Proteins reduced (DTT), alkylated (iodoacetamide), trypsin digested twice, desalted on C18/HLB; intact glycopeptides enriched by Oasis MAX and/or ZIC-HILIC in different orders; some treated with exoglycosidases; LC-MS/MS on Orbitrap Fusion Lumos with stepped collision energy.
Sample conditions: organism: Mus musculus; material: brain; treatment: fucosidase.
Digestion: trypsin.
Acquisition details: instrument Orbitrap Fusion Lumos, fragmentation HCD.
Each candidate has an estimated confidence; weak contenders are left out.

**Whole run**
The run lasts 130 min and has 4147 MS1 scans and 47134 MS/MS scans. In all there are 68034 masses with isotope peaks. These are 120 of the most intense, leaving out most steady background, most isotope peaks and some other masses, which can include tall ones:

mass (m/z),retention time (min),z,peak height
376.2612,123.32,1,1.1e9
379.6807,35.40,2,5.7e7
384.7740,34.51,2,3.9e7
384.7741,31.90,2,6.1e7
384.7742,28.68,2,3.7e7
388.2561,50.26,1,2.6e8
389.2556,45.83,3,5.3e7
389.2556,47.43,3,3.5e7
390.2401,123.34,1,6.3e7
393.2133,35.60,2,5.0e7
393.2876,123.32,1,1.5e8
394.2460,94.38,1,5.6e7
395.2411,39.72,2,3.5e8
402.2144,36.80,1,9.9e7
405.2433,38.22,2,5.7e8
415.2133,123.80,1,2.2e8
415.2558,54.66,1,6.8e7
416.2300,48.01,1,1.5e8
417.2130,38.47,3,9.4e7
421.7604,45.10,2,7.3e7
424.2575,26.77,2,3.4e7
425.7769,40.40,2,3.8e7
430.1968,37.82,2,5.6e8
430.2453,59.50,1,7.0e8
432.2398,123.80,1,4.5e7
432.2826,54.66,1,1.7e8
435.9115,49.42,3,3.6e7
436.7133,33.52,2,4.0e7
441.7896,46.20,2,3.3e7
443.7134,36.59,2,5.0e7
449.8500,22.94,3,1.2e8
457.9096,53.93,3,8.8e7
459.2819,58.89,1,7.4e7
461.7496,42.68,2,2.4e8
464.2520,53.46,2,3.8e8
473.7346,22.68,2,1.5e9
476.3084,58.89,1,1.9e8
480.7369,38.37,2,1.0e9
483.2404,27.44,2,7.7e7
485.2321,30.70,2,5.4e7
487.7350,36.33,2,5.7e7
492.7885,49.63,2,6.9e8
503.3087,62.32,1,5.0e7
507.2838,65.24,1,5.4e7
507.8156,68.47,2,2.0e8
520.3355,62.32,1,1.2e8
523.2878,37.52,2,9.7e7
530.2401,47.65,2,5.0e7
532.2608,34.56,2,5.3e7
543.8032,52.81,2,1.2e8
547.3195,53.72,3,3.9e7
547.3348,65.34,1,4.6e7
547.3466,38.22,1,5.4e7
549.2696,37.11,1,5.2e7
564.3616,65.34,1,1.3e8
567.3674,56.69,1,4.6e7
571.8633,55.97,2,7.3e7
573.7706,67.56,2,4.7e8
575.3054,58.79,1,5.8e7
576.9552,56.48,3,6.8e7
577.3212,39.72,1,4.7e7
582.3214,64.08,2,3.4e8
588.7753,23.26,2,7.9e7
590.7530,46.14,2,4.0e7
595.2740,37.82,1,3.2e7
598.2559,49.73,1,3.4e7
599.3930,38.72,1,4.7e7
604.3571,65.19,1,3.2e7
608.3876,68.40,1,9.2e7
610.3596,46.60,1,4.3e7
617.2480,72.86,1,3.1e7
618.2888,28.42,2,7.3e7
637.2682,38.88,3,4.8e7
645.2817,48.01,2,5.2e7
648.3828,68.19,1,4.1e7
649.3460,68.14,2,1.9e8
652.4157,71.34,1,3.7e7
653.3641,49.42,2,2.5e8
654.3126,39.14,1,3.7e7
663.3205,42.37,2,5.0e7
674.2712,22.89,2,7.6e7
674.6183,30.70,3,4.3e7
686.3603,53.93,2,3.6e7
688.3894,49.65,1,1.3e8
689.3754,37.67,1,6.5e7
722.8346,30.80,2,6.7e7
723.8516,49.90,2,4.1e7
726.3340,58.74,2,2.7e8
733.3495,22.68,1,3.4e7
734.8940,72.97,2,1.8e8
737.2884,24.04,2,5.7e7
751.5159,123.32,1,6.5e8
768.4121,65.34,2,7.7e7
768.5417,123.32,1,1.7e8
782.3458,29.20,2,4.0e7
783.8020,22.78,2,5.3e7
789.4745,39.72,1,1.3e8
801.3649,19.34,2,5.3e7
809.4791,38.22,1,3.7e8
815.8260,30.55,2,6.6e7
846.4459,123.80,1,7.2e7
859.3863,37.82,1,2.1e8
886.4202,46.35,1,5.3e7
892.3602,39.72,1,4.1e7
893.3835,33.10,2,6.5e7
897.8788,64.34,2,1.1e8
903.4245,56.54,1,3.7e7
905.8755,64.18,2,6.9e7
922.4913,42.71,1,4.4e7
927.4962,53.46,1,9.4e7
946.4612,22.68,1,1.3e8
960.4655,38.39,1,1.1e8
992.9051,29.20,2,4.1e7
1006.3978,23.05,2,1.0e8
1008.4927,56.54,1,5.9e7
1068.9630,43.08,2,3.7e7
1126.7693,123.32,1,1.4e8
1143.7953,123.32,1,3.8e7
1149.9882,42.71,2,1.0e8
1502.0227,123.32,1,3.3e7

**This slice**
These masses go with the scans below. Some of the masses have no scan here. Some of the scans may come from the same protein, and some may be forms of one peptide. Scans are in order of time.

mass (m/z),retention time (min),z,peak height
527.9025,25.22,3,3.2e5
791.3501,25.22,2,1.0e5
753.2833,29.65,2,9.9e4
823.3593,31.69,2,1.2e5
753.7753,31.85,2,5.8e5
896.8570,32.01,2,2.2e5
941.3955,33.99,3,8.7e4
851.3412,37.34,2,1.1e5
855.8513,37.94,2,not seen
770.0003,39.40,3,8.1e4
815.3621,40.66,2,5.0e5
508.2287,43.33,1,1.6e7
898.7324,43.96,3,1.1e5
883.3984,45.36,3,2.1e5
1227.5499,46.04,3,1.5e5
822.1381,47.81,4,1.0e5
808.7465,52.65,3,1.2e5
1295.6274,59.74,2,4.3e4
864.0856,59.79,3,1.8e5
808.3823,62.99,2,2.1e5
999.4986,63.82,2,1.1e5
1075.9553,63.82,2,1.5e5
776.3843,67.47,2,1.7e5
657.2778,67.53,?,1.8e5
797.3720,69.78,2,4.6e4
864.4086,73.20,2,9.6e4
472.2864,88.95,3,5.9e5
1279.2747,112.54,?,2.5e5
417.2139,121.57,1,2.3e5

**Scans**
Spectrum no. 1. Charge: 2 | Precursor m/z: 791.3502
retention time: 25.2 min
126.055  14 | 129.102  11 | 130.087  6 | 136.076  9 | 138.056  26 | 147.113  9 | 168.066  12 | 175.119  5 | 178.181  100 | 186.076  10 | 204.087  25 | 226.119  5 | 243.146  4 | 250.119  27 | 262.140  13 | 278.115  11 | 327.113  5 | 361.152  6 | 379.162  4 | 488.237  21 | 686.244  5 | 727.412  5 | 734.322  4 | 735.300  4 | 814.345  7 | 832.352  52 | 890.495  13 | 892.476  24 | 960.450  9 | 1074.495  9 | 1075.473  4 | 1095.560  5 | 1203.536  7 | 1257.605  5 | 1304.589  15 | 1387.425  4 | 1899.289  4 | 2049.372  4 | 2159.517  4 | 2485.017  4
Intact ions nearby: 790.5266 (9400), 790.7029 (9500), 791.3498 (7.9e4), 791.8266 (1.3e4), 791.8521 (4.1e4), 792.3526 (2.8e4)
Annotation: y1 at 147.11, y2 at 262.14, y4 at 488.24, y6 at 735.30, y7 at 832.35, y8 at 960.45, y9 at 1074.50, y10 at 1203.54, y11 at 1304.59, y12 2+ at 734.32, b2 at 278.12, b3 at 379.16, y1-H2O at 129.10, y1-NH3 at 130.09, y7-H2O at 814.35, b3-H2O at 361.15, a2 at 250.12, internal-NK at 243.15, internal-PSC(+57.02)PED at 686.24, Y immonium at 136.08
Hits:
1. NYTENKPSC(+57.02)PEDK (99%)
Protein: FHF complex subunit HOOK interacting protein 2A (Fhip2a, Q8CDM8)

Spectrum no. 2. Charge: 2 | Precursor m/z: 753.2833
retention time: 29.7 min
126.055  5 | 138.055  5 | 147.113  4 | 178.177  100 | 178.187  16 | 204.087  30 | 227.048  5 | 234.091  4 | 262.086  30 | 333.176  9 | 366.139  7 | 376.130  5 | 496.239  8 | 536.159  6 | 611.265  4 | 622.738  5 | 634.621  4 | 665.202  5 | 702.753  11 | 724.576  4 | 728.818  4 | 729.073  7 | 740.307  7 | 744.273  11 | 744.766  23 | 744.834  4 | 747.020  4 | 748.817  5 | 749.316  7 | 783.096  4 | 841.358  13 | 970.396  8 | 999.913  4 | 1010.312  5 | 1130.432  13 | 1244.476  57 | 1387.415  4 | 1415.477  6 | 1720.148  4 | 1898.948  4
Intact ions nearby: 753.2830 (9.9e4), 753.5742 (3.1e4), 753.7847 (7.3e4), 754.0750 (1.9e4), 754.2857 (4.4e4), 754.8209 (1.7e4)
Annotation: y1 at 147.11, y3 at 333.18, y4 at 496.24, y5 at 611.27, y6 at 740.31, y7 at 841.36, y8 at 970.40, y9 at 1130.43, y10 at 1244.48, y10 2+ at 622.74, y11 2+ at 702.75, b2 at 262.09, b3 at 376.13, b4 at 536.16, b5 at 665.20, b8 at 1010.31, a2 at 234.09, parent-H2O 2+ at 744.27, parent-NH3 2+ at 744.77
Hits:
1. TC(+57.02)NC(+57.02)ETEDYGEK (99%)
Protein: Heterogeneous nuclear ribonucleoprotein U (Hnrnpu, Q8VEK3)

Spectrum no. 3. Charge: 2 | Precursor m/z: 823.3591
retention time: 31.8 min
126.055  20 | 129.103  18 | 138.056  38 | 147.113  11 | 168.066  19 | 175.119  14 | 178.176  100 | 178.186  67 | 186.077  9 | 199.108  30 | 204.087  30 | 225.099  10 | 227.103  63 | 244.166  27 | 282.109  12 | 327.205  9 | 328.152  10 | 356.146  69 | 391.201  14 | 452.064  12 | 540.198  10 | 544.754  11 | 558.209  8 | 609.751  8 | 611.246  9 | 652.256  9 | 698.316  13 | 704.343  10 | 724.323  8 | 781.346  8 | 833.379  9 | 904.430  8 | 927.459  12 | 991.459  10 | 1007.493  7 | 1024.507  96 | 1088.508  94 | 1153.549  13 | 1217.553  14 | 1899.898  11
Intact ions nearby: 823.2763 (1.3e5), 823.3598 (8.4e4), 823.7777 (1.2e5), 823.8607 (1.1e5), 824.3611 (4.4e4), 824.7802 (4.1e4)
Annotation: y1 at 147.11, y2 at 244.17, y3 at 391.20, y6 at 704.34, y7 at 833.38, y8 at 904.43, y9 at 991.46, y10 at 1088.51, y10 2+ at 544.75, y11 at 1217.55, b5 at 558.21, y1-H2O at 129.10, y3-CH4SO at 327.21, y9-CH4SO at 927.46, y10-CH4SO at 1024.51, y11-CH4SO at 1153.55, b3-H2O at 282.11, b5-H2O at 540.20, internal-PEE at 356.15
Hits:
1. DSPEEPSAENQAM(+15.99)PK (99%)
Protein: Neurabin-1 (Ppp1r9a, H3BJD6)

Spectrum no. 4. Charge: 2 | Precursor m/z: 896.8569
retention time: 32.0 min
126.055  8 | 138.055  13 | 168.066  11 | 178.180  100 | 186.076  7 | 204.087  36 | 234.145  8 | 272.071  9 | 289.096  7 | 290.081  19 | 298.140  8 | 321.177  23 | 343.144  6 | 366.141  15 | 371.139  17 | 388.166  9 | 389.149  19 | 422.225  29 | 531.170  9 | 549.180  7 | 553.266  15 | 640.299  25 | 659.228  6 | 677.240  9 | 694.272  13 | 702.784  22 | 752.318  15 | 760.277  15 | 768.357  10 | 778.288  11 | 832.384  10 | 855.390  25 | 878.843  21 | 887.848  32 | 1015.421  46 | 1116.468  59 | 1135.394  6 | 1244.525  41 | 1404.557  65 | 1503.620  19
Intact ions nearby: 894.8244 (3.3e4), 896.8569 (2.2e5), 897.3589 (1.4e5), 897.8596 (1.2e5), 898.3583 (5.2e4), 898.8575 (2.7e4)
Annotation: y2 at 234.15, y3 at 321.18, y4 at 422.23, y5 at 553.27, y6 at 640.30, y7 at 768.36, y8 at 855.39, y9 at 1015.42, y10 at 1116.47, y11 at 1244.53, y12 at 1404.56, y12 2+ at 702.78, y13 at 1503.62, y13 2+ at 752.32, b2 at 290.08, b3 at 389.15, b4 at 549.18, b5 at 677.24, b6 at 778.29, y12-NH3 2+ at 694.27, b2-H2O at 272.07, b3-H2O at 371.14, b4-H2O at 531.17, b5-H2O at 659.23, b6-H2O at 760.28, b9-H2O at 1135.39, parent-H2O 2+ at 887.85, internal-C(+57.02)Q at 289.10, internal-VC(+57.02)Q at 388.17
Hits:
1. EC(+57.02)VC(+57.02)QTC(+57.02)SQSMTSSK (99%)
Protein: Actin-binding LIM protein 3 (Ablim3, Q69ZX8)

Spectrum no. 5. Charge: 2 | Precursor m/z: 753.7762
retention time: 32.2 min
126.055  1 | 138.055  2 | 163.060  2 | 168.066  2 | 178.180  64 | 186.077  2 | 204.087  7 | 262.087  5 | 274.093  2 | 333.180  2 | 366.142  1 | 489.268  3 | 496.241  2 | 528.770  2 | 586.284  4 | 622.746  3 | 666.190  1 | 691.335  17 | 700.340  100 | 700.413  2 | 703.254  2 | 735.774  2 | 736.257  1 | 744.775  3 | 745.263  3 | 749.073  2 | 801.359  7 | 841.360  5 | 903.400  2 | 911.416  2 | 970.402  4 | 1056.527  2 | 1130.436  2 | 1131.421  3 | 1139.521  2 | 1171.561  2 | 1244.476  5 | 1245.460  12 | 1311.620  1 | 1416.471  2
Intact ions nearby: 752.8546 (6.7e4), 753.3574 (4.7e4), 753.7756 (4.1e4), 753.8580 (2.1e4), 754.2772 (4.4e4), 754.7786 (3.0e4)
Against scan 2, this peptide measures about 0.99 Da heavier. Recurring here: that scan's b2, y3, y4, y7, y8 and y9. Shifted by that mass, divided by the ion's charge: that scan's b5 to 666.19, y10 to 1245.46, y11 2+ to 703.25.
Annotation: y3 at 333.18, y4 at 496.24, y7 at 841.36, y8 at 970.40, y9 at 1130.44, y10 at 1245.46, y11 2+ at 703.25, b2 at 262.09, b5 at 666.19, parent-H2O 2+ at 744.78, parent-NH3 2+ at 745.26
Hits:
1. TC(+57.02)N(+0.98)C(+57.02)ETEDYGEK (90%)
Protein: Heterogeneous nuclear ribonucleoprotein U (Hnrnpu, Q8VEK3)

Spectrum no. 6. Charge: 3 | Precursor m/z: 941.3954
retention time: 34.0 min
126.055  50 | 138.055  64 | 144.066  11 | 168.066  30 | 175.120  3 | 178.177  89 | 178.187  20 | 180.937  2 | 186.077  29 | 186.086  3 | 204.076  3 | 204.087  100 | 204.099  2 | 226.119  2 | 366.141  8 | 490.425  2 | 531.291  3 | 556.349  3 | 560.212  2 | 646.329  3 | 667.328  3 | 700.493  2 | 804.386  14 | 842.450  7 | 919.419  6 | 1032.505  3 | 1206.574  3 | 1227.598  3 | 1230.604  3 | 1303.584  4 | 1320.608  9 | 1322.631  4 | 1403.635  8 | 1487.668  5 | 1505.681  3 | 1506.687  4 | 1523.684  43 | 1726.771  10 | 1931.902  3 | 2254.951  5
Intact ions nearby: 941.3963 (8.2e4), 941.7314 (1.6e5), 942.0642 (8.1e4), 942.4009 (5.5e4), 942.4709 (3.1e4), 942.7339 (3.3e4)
Annotation: y1 at 175.12, y5 at 531.29, y8 at 804.39, y9 at 919.42, y10 at 1032.51, y12 at 1206.57, oxonium HexNAc fragment at 138.06, oxonium HexNAc fragment at 144.07, oxonium HexNAc-2H2O at 168.07, oxonium HexNAc-H2O at 186.08, oxonium HexNAc at 204.09, oxonium HexHexNAc at 366.14, Y0 at 1320.61, Y1 at 1523.68, Y2 at 1726.77
Hits:
1. N(+1501.56)SSIDSGEAEVGR (90%)
Protein: Teneurin-2 (Tenm2, Q9WTS5)

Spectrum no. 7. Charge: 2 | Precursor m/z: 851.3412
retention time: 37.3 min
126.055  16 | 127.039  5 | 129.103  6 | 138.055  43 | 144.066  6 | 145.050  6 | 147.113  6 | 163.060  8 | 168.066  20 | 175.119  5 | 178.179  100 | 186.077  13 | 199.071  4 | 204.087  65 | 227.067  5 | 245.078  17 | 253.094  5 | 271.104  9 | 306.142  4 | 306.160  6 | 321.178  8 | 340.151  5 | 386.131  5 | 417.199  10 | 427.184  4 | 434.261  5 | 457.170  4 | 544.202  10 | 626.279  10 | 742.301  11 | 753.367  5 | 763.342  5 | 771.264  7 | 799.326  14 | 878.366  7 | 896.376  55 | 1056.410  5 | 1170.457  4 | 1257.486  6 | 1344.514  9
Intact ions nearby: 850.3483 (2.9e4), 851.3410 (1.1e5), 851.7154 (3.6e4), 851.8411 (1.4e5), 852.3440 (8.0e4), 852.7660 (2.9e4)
Annotation: y2 at 271.10, y3 at 386.13, y4 at 457.17, y5 at 544.20, y7 at 742.30, y8 at 799.33, y9 at 896.38, y10 at 1056.41, y11 at 1170.46, y12 at 1257.49, y13 at 1344.51, b2 at 245.08, y2-H2O at 253.09, y9-H2O at 878.37, b2-H2O at 227.07, b3-H2O at 340.15, b4-H2O at 427.18
Hits:
1. EDLSSNC(+57.02)PGPTSADHD (99%)
Protein: G patch domain-containing protein 11 (Gpatch11, Q3UFS4)

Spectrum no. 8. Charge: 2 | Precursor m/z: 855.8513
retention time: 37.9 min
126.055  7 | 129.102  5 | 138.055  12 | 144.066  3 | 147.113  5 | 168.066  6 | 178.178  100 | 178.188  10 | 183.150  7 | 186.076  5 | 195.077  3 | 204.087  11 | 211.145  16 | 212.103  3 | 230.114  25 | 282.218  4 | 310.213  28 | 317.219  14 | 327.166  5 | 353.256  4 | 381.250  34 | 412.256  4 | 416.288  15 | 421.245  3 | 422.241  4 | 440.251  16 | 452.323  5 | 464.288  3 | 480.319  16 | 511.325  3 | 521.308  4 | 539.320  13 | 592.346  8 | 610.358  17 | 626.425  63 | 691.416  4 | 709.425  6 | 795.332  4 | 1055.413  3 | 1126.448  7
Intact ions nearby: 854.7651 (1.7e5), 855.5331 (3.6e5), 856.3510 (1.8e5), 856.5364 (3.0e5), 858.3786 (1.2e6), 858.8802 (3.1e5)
Annotation: y1 at 147.11, y7 at 795.33, y9 at 1055.41, y10 at 1126.45, b3 at 212.10, y1-H2O at 129.10
Hits:
1. GPGC(+57.02)NVAMETSC(+57.02)ADNK (90%)
Protein: Teneurin-2 (Tenm2, Q9WTS5)

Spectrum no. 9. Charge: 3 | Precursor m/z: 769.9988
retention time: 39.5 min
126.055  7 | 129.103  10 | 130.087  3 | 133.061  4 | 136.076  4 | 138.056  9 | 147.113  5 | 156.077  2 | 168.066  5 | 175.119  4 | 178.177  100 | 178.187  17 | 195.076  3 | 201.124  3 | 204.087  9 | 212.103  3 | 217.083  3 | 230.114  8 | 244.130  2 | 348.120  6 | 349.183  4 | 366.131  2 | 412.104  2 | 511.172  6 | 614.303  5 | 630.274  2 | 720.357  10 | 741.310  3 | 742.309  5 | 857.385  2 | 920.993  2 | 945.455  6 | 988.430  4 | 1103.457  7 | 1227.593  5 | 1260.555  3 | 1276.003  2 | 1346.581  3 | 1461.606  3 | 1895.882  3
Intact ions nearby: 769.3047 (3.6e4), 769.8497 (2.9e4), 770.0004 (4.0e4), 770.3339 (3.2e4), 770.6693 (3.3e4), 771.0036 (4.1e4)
Annotation: y1 at 175.12, y3 at 349.18, y5 at 614.30, y7 at 857.39, y8 at 988.43, y9 at 1103.46, y11 2+ at 630.27, y12 at 1346.58, y13 at 1461.61, b2 at 230.11, b2-H2O at 212.10
Hits:
1. TQSNDTSLDSGVDMNEHQSSR (99%)
Protein: Protein FAM171B (Fam171b, Q14CH0)

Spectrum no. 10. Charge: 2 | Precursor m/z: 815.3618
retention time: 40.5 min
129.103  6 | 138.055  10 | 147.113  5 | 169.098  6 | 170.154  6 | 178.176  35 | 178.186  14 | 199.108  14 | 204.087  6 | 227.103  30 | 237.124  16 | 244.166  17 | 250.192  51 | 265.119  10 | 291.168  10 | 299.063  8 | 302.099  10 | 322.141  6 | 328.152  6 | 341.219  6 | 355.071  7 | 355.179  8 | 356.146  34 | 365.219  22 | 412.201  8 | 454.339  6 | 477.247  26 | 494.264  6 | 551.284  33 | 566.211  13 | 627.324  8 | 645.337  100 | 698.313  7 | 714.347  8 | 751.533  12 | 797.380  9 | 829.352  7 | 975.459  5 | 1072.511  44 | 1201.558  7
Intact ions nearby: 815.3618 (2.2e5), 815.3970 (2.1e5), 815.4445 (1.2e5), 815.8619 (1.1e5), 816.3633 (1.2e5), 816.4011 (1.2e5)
Relative to scan 3, the neutral mass is about 15.99 Da lighter. Shared peaks include that scan's y1 and y2. Shifted by that mass: that scan's y9 to 975.46, y10 to 1072.51, y11 to 1201.56.
Annotation: y1 at 147.11, y2 at 244.17, y9 at 975.46, y10 at 1072.51, y11 at 1201.56, y1-H2O at 129.10
Hits:
1. DSPEEPSAENQAMPK (90%)
Protein: Neurabin-1 (Ppp1r9a, H3BJD6)

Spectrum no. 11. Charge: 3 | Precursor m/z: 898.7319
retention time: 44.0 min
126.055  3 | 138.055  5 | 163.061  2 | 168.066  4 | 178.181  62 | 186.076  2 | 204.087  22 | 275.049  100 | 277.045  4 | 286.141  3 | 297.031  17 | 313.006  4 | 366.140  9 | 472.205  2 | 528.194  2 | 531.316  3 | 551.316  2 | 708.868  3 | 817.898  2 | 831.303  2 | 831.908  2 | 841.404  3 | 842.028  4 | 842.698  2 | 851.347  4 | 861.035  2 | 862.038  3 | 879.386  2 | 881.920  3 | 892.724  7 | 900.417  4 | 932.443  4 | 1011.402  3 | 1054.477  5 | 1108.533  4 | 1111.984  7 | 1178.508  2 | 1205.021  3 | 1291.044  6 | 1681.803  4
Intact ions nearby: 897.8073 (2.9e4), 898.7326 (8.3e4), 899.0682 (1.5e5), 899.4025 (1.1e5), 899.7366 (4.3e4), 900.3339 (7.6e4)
Annotation: y5 at 531.32, y10 2+ at 551.32, y16 2+ at 881.92, y17 2+ at 932.44, y19 2+ at 1054.48, y20 2+ at 1111.98, y22 2+ at 1205.02, y23 3+ at 842.03, y24 2+ at 1291.04, y24 3+ at 861.04, b3 at 286.14, b5 at 472.21, b8 at 831.30, parent-H2O 3+ at 892.72
Hits:
1. IGDGEDDETEEC(+57.02)AGDVNQTKPSLSK (90%)
Protein: C-Jun-amino-terminal kinase-interacting protein 3 (Mapk8ip3, Q9ESN9)

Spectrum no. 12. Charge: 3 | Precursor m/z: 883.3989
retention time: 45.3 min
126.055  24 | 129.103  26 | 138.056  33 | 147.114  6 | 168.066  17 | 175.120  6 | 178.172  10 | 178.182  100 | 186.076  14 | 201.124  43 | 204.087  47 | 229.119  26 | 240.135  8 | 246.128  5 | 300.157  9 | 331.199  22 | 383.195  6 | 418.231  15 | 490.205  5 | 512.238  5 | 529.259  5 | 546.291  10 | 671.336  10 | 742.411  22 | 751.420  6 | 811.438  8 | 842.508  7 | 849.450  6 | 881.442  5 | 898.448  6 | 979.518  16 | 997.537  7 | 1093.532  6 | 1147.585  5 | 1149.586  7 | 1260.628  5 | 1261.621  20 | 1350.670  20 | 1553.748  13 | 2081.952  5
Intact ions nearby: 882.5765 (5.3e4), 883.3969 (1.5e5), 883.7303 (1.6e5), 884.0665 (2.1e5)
Annotation: y1 at 147.11, y3 at 331.20, y4 at 418.23, y5 at 546.29, y7 at 742.41, b2 at 229.12, b3 at 300.16, y1-H2O at 129.10, y5-NH3 at 529.26, y8-H3PO4 at 811.44, y10-H3PO4 at 979.52, b4-H2O at 383.20, b5-H2O at 512.24, b9-H3PO4 at 881.44, a2 at 201.12
Hits:
1. DIATEKPGS(+79.97)PVKST(+79.97)PAS(+79.97)PVQSPSK (35%)
2. DIATEKPGS(+79.97)PVKS(+79.97)TPAS(+79.97)PVQSPSK (25%)
3. DIATEKPGSPVKS(+79.97)T(+79.97)PAS(+79.97)PVQSPSK (10%)
4. DIATEKPGS(+79.97)PVKS(+79.97)T(+79.97)PASPVQSPSK (10%)
The doubt is over which residue is modified.
Protein: Beta-adducin (Add2, Q9QYB8), if the peptide is right

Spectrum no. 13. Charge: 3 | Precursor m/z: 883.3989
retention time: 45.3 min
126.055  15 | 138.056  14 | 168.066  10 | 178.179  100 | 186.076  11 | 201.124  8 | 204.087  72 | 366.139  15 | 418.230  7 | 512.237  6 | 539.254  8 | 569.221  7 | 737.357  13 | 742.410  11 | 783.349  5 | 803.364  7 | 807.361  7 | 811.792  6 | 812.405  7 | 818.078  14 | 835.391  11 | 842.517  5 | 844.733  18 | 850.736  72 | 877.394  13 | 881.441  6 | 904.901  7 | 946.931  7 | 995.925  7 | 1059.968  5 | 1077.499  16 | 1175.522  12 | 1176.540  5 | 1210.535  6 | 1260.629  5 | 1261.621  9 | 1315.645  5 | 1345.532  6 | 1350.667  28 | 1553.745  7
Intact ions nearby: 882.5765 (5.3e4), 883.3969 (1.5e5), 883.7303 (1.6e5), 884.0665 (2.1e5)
Annotation: y4 at 418.23, y7 at 742.41, y10 at 1077.50, y10 2+ at 539.25, y12 at 1345.53, y15 2+ at 835.39, y18 2+ at 995.93, y19 2+ at 1059.97, y22 2+ at 1210.54, y22 3+ at 807.36, y18-H3PO4 2+ at 946.93, b5-H2O at 512.24, b9-H3PO4 at 881.44, b14-H3PO4 2+ at 737.36, b17-H3PO4 2+ at 904.90, a2 at 201.12, parent-H3PO4 3+ at 850.74, parent-H2O 3+ at 877.39
Hits:
1. DIATEKPGS(+79.97)PVKST(+79.97)PAS(+79.97)PVQSPSK (65%)
2. DIATEKPGS(+79.97)PVKS(+79.97)TPAS(+79.97)PVQSPSK (25%)
The doubt is over which residue is modified.
Protein: Beta-adducin (Add2, Q9QYB8)

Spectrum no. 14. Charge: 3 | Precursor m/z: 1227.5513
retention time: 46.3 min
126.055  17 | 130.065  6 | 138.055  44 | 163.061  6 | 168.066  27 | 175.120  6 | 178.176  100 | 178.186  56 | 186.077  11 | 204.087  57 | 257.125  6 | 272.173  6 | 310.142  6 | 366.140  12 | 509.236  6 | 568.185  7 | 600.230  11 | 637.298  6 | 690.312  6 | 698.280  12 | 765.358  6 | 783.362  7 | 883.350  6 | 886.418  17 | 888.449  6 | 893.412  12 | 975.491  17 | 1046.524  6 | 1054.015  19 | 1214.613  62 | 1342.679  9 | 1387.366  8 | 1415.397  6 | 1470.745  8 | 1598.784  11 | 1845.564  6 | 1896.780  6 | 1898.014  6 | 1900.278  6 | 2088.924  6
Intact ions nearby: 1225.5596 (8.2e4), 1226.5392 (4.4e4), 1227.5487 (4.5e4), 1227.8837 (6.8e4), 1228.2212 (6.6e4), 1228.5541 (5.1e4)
Annotation: y1 at 175.12, y2 at 272.17, y10 at 888.45, y11 at 975.49, y12 at 1046.52, y14 at 1214.61, y15 at 1342.68, y16 at 1470.75, y18 at 1598.78, y23 2+ at 1054.02, internal-AQG at 257.13, internal-PPD at 310.14, internal-PPDAQ at 509.24
Hits:
1. EGAEPGGSEGDEATASEPPDAQGAQQPAASSASASAAAPR (90%)
Protein: Coiled-coil domain-containing protein 177 (Ccdc177, Q3UHB8)

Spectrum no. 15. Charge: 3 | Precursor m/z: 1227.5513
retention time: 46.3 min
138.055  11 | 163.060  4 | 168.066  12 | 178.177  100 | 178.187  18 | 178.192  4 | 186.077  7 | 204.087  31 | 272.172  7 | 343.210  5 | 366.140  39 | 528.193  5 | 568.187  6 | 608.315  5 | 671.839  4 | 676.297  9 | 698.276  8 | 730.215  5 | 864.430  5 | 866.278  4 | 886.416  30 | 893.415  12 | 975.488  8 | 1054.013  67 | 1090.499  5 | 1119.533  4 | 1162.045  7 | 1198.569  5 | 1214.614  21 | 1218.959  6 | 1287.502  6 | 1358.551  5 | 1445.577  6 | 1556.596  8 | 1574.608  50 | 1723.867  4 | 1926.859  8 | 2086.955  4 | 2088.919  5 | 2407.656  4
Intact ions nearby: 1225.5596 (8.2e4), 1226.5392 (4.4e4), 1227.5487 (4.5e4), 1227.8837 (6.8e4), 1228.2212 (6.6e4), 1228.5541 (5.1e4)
The same precursor as scan 14 and at about the same time. Recurring here: that scan's y2, y11, y14 and y23 2+.
Annotation: y2 at 272.17, y3 at 343.21, y11 at 975.49, y14 at 1214.61, y15 2+ at 671.84, y23 2+ at 1054.01, y25 2+ at 1162.05, b14 at 1287.50, b15 at 1358.55, b16 at 1445.58, b17 at 1574.61, b17-H2O at 1556.60
Hits:
1. EGAEPGGSEGDEATASEPPDAQGAQQPAASSASASAAAPR (60%)
Protein: Coiled-coil domain-containing protein 177 (Ccdc177, Q3UHB8), if the peptide is right

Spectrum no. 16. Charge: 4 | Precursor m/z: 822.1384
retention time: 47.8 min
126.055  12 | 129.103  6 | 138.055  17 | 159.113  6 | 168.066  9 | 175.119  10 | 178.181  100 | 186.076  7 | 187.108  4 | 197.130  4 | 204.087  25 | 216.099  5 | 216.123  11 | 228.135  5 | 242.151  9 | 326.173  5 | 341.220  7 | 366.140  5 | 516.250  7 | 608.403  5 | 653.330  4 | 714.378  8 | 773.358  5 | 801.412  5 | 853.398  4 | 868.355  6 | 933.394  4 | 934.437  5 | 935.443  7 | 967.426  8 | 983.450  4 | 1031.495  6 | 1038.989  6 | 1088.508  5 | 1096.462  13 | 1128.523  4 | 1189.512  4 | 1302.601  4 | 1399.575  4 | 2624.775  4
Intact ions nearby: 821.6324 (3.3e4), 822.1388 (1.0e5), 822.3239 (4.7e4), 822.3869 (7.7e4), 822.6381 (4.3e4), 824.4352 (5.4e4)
Annotation: y9 at 934.44, y10 at 1031.50, y10 2+ at 516.25, y11 at 1088.51, y19 2+ at 1038.99, y27 3+ at 935.44, b9 at 868.36, b10 at 967.43, b11 at 1096.46, y1-H2O at 129.10, a2 at 216.10
Hits:
1. NETHGQGSGVEILENRPYTDGPGGSGQYTHK (90%)
Protein: Membrane-associated phosphatidylinositol transfer protein 2 (Pitpnm2, Q6ZPQ6)

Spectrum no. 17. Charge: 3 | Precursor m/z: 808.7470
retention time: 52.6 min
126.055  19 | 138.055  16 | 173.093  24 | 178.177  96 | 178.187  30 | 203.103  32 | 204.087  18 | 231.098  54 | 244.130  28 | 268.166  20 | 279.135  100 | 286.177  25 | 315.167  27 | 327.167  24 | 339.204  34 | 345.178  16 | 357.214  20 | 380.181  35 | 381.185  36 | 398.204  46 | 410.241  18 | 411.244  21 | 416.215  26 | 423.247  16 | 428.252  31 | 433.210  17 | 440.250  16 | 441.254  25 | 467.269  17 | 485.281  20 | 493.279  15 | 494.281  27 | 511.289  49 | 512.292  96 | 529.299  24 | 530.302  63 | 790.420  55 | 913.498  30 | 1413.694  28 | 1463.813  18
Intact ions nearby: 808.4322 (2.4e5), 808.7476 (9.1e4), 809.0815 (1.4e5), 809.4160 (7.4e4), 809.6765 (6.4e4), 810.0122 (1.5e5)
Annotation: none
Hits: no confident match

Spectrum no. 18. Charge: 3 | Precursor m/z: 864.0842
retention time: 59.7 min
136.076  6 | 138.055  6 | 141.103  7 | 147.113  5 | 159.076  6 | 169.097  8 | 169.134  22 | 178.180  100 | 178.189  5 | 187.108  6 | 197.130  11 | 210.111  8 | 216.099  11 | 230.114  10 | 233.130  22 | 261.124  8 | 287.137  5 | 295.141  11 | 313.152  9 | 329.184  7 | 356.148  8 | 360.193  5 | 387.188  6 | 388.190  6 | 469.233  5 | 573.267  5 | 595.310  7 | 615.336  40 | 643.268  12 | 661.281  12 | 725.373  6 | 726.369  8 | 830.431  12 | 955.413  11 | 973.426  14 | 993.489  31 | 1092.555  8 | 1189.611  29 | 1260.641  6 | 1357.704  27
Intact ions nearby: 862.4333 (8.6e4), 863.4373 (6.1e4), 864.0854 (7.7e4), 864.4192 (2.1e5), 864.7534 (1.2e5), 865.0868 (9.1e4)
Annotation: y1 at 147.11, y5 at 615.34, y7 at 830.43, y8 at 993.49, y9 at 1092.56, y10 at 1189.61, y10 2+ at 595.31, y11 at 1260.64, y12 at 1357.70, b2 at 159.08, b3 at 216.10, b4 at 287.14, b8 at 661.28, b11 at 973.43, y6-NH3 at 726.37, b8-H2O at 643.27, b11-H2O at 955.41, internal-PA-CO at 141.10, internal-PA at 169.10, internal-PV-CO at 169.13, internal-PV at 197.13, internal-PY-CO at 233.13, internal-PY at 261.12, internal-PSQ-H2O at 295.14, internal-PSQ at 313.15, internal-PEE at 356.15, internal-PVY at 360.19, internal-PEEL at 469.23, internal-PSQPY at 573.27, Y immonium at 136.08
Hits:
1. SAGASGETPSQPYPAPVYSQPEELK (99%)
Protein: Membrane-associated guanylate kinase, WW and PDZ domain-containing protein 2 (Magi2, Q9WVQ1)

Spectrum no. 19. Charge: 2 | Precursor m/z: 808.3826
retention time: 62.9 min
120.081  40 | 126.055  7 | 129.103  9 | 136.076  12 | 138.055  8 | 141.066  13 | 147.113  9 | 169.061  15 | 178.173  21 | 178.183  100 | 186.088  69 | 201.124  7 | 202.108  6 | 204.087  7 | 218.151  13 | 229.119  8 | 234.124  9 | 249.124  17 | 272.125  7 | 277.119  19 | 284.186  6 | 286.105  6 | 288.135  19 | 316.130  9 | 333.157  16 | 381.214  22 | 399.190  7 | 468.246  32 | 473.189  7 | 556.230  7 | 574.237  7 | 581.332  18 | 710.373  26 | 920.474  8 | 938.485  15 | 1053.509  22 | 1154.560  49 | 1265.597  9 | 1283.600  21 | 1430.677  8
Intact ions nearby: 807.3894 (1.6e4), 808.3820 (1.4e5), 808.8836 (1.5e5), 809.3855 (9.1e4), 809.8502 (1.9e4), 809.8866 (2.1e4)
Annotation: y1 at 147.11, y2 at 218.15, y3 at 381.21, y4 at 468.25, y5 at 581.33, y6 at 710.37, y8 at 938.49, y9 at 1053.51, y10 at 1154.56, y11 at 1283.60, y12 at 1430.68, b2 at 186.09, b3 at 333.16, y1-H2O at 129.10, y2-NH3 at 201.12, y8-H2O at 920.47, y11-H2O at 1265.60, b2-NH3 at 169.06, b3-NH3 at 316.13, internal-EV at 229.12, internal-FE-CO at 249.12, internal-FE at 277.12, internal-DEVE at 473.19, F immonium at 120.08, Y immonium at 136.08
Hits:
1. ANFETDEVELSYAK (99%)
Protein: Heterogeneous nuclear ribonucleoprotein U (Hnrnpu, Q8VEK3)

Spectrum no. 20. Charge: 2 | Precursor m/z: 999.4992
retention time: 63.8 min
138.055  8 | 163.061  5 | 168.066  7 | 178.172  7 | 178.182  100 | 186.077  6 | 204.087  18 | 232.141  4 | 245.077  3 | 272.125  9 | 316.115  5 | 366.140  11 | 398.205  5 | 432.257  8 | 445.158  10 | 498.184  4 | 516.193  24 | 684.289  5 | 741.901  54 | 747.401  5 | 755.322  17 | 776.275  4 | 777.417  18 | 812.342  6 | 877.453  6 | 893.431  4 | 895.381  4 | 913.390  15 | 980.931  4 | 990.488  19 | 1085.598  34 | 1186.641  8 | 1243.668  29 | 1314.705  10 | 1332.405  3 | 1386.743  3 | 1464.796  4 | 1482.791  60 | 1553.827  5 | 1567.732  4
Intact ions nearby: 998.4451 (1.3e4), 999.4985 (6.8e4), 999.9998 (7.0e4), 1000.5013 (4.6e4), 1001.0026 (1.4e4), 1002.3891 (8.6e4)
Annotation: y2 at 232.14, y4 at 432.26, y7 at 747.40, y10 at 1085.60, y11 at 1186.64, y12 at 1243.67, y13 at 1314.71, y15 at 1482.79, y15 2+ at 741.90, y16 at 1553.83, y16 2+ at 777.42, y18 2+ at 877.45, b2 at 245.08, b3 at 316.12, b4 at 445.16, b5 at 516.19, b7 at 684.29, b8 at 755.32, b9 at 812.34, b10 at 913.39, y15-H2O at 1464.80, b5-H2O at 498.18, b10-H2O at 895.38, parent-H2O 2+ at 990.49, internal-AEA at 272.13, internal-PAAGT at 398.21
Hits:
1. DEAEAPAAGTPQLSEVSLGR (99%)
Protein: Membrane-associated phosphatidylinositol transfer protein 3 (Pitpnm3, Q3UHE1)

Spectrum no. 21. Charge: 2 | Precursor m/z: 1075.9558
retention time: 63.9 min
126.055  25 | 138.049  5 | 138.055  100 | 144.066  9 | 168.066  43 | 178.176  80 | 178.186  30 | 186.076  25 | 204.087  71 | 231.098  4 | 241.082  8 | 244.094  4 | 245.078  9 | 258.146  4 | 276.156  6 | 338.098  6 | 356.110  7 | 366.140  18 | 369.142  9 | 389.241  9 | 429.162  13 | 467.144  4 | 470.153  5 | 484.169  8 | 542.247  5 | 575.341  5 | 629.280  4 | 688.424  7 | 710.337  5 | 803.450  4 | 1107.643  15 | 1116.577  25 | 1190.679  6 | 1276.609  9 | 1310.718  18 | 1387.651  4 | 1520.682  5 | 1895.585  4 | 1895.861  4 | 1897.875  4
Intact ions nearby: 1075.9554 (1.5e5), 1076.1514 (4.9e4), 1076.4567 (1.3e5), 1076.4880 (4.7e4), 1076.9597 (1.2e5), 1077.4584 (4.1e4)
Annotation: y2 at 276.16, y3 at 389.24, y5 at 575.34, y6 at 688.42, y7 at 803.45, y10 at 1116.58, y11 at 1276.61, y13 at 1520.68, y2-H2O at 258.15, y12-H2O at 1387.65, b2-H2O at 241.08, b3-H2O at 369.14, b4-H2O at 484.17, a2 at 231.10
Hits:
1. EEQDEDEC(+57.02)PSEDLSVLEK (90%)
Protein: G patch domain-containing protein 11 (Gpatch11, Q3UFS4)

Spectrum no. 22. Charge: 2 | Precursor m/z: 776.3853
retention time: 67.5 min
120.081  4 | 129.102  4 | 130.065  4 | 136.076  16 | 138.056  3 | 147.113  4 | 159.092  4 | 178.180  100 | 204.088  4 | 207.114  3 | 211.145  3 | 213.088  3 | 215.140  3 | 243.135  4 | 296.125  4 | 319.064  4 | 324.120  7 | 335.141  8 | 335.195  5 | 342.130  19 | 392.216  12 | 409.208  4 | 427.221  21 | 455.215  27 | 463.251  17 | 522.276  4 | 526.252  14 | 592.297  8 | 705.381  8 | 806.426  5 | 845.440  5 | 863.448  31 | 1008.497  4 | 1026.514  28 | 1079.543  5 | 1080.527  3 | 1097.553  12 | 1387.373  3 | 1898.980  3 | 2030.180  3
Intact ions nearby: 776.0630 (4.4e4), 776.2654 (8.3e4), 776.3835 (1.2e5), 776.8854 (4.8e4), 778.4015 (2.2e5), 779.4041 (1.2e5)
Annotation: y1 at 147.11, y3 at 335.20, y4 at 392.22, y5 at 463.25, y6 at 592.30, y7 at 705.38, y8 at 806.43, y9 at 863.45, y10 at 1026.51, y11 at 1097.55, b2 at 213.09, b3 at 342.13, b4 at 455.22, b5 at 526.25, y1-H2O at 129.10, y9-H2O at 845.44, y10-H2O at 1008.50, y11-H2O at 1079.54, y11-NH3 at 1080.53, b3-H2O at 324.12, a4 at 427.22, internal-TL at 215.14, internal-EI at 243.14, Y immonium at 136.08
Hits:
1. (-17.03)-QTEIAYGTLEAGSTK (99%)
Protein: Glutamate receptor 1 (Gria1, P23818)

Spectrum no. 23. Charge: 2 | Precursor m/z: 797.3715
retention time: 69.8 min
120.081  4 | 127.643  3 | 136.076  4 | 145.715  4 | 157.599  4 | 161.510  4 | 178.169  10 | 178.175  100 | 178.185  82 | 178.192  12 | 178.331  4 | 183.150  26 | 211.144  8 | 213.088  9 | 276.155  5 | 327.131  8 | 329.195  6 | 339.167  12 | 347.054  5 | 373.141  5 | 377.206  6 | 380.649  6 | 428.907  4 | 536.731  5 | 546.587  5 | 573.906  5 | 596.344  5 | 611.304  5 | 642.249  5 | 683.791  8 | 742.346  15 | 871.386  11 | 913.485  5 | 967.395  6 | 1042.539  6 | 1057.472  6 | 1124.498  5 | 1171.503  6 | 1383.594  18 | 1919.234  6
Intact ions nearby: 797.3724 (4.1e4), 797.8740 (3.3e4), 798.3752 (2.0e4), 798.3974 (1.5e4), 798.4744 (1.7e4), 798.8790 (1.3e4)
Annotation: y2 at 276.16, y3 at 377.21, y5 at 611.30, y6 at 742.35, y7 at 871.39, y8 at 1057.47, y9 at 1171.50, y11 at 1383.59, b2 at 211.14, y11-NH3 2+ at 683.79, a2 at 183.15, internal-PDN at 327.13, internal-PDNWE at 642.25, Y immonium at 136.08
Hits:
1. PLPDNWEMAYTEK (99%)
Protein: Membrane-associated guanylate kinase, WW and PDZ domain-containing protein 2 (Magi2, Q9WVQ1)

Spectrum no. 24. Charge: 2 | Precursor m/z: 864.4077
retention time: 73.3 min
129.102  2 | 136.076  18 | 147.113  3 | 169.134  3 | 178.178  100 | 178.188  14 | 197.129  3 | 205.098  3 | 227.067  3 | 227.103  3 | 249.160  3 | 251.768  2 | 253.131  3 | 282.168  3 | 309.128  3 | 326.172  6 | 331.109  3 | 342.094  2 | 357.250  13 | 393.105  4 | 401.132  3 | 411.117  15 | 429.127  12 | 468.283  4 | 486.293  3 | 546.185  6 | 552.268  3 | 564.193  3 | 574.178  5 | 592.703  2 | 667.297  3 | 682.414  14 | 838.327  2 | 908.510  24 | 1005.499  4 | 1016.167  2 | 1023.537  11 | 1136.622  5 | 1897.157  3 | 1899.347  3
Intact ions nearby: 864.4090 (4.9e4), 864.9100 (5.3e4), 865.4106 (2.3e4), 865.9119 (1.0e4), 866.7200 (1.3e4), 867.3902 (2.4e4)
Annotation: y1 at 147.11, y3 at 357.25, y4 at 486.29, y6 at 682.41, y8 at 908.51, y9 at 1023.54, y10 at 1136.62, b2 at 227.07, b3 at 342.09, b4 at 429.13, y1-H2O at 129.10, y4-H2O at 468.28, b4-H2O at 411.12, b5-H2O at 574.18, a4 at 401.13, internal-PV-CO at 169.13, internal-PV at 197.13, internal-PE at 227.10, internal-IDP at 326.17, internal-PEPVE at 552.27, Y immonium at 136.08
Hits:
1. (-17.03)-QDDSYIDPEPVEPLK (99%)
Protein: Oxysterol-binding protein-related protein 8 (Osbpl8, B9EJ86)

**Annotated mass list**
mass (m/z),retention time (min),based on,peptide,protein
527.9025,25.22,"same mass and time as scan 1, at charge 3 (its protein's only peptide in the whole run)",NYTENKPSC(+57.02)PEDK,Fhip2a (rests on one peptide)
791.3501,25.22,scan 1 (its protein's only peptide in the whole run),NYTENKPSC(+57.02)PEDK,Fhip2a (rests on one peptide)
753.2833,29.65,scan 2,TC(+57.02)NC(+57.02)ETEDYGEK,Hnrnpu
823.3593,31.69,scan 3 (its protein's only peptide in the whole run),DSPEEPSAENQAM(+15.99)PK,Ppp1r9a (rests on one peptide)
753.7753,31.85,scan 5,TC(+57.02)N(+0.98)C(+57.02)ETEDYGEK,Hnrnpu
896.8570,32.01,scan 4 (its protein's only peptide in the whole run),EC(+57.02)VC(+57.02)QTC(+57.02)SQSMTSSK,Ablim3 (rests on one peptide)
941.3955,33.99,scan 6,N(+1501.56)SSIDSGEAEVGR,Tenm2
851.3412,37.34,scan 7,EDLSSNC(+57.02)PGPTSADHD,Gpatch11
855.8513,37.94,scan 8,GPGC(+57.02)NVAMETSC(+57.02)ADNK,Tenm2
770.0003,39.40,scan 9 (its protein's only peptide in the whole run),TQSNDTSLDSGVDMNEHQSSR,Fam171b (rests on one peptide)
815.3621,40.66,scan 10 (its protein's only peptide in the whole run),DSPEEPSAENQAMPK,Ppp1r9a (rests on one peptide)
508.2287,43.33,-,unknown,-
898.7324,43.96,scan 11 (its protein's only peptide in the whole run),IGDGEDDETEEC(+57.02)AGDVNQTKPSLSK,Mapk8ip3 (rests on one peptide)
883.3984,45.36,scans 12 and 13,DIATEKPGS(+79.97)PVKST(+79.97)PAS(+79.97)PVQSPSK (site uncertain),Add2
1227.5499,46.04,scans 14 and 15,EGAEPGGSEGDEATASEPPDAQGAQQPAASSASASAAAPR,Ccdc177
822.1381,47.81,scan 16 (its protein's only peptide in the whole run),NETHGQGSGVEILENRPYTDGPGGSGQYTHK,Pitpnm2 (rests on one peptide)
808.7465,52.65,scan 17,unknown,-
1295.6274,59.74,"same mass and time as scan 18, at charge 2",SAGASGETPSQPYPAPVYSQPEELK,Magi2
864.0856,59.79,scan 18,SAGASGETPSQPYPAPVYSQPEELK,Magi2
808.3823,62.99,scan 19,ANFETDEVELSYAK,Hnrnpu
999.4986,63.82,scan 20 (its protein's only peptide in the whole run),DEAEAPAAGTPQLSEVSLGR,Pitpnm3 (rests on one peptide)
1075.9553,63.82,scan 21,EEQDEDEC(+57.02)PSEDLSVLEK,Gpatch11
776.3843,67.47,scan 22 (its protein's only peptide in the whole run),(-17.03)-QTEIAYGTLEAGSTK,Gria1 (rests on one peptide)
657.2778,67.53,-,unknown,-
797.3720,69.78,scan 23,PLPDNWEMAYTEK,Magi2
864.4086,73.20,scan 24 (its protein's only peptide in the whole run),(-17.03)-QDDSYIDPEPVEPLK,Osbpl8 (rests on one peptide)
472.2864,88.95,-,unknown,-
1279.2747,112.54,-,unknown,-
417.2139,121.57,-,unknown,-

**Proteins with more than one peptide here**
- Scans 2, 5 and 19: 2 peptides of Heterogeneous nuclear ribonucleoprotein U (Hnrnpu, Q8VEK3). These scans cover residues 364-375 and 386-399 of its 800 residues.
- Scans 6 and 8: 2 peptides of Teneurin-2 (Tenm2, Q9WTS5). These scans cover residues 443-455 and 827-842 of its 2764 residues.
- Scans 7 and 21: 2 peptides of G patch domain-containing protein 11 (Gpatch11, Q3UFS4). These scans cover residues 204-221 and 247-262 of its 262 residues.
- Scans 18 and 23: 2 peptides of Membrane-associated guanylate kinase, WW and PDZ domain-containing protein 2 (Magi2, Q9WVQ1). These scans cover residues 259-283 and 302-314 of its 1275 residues.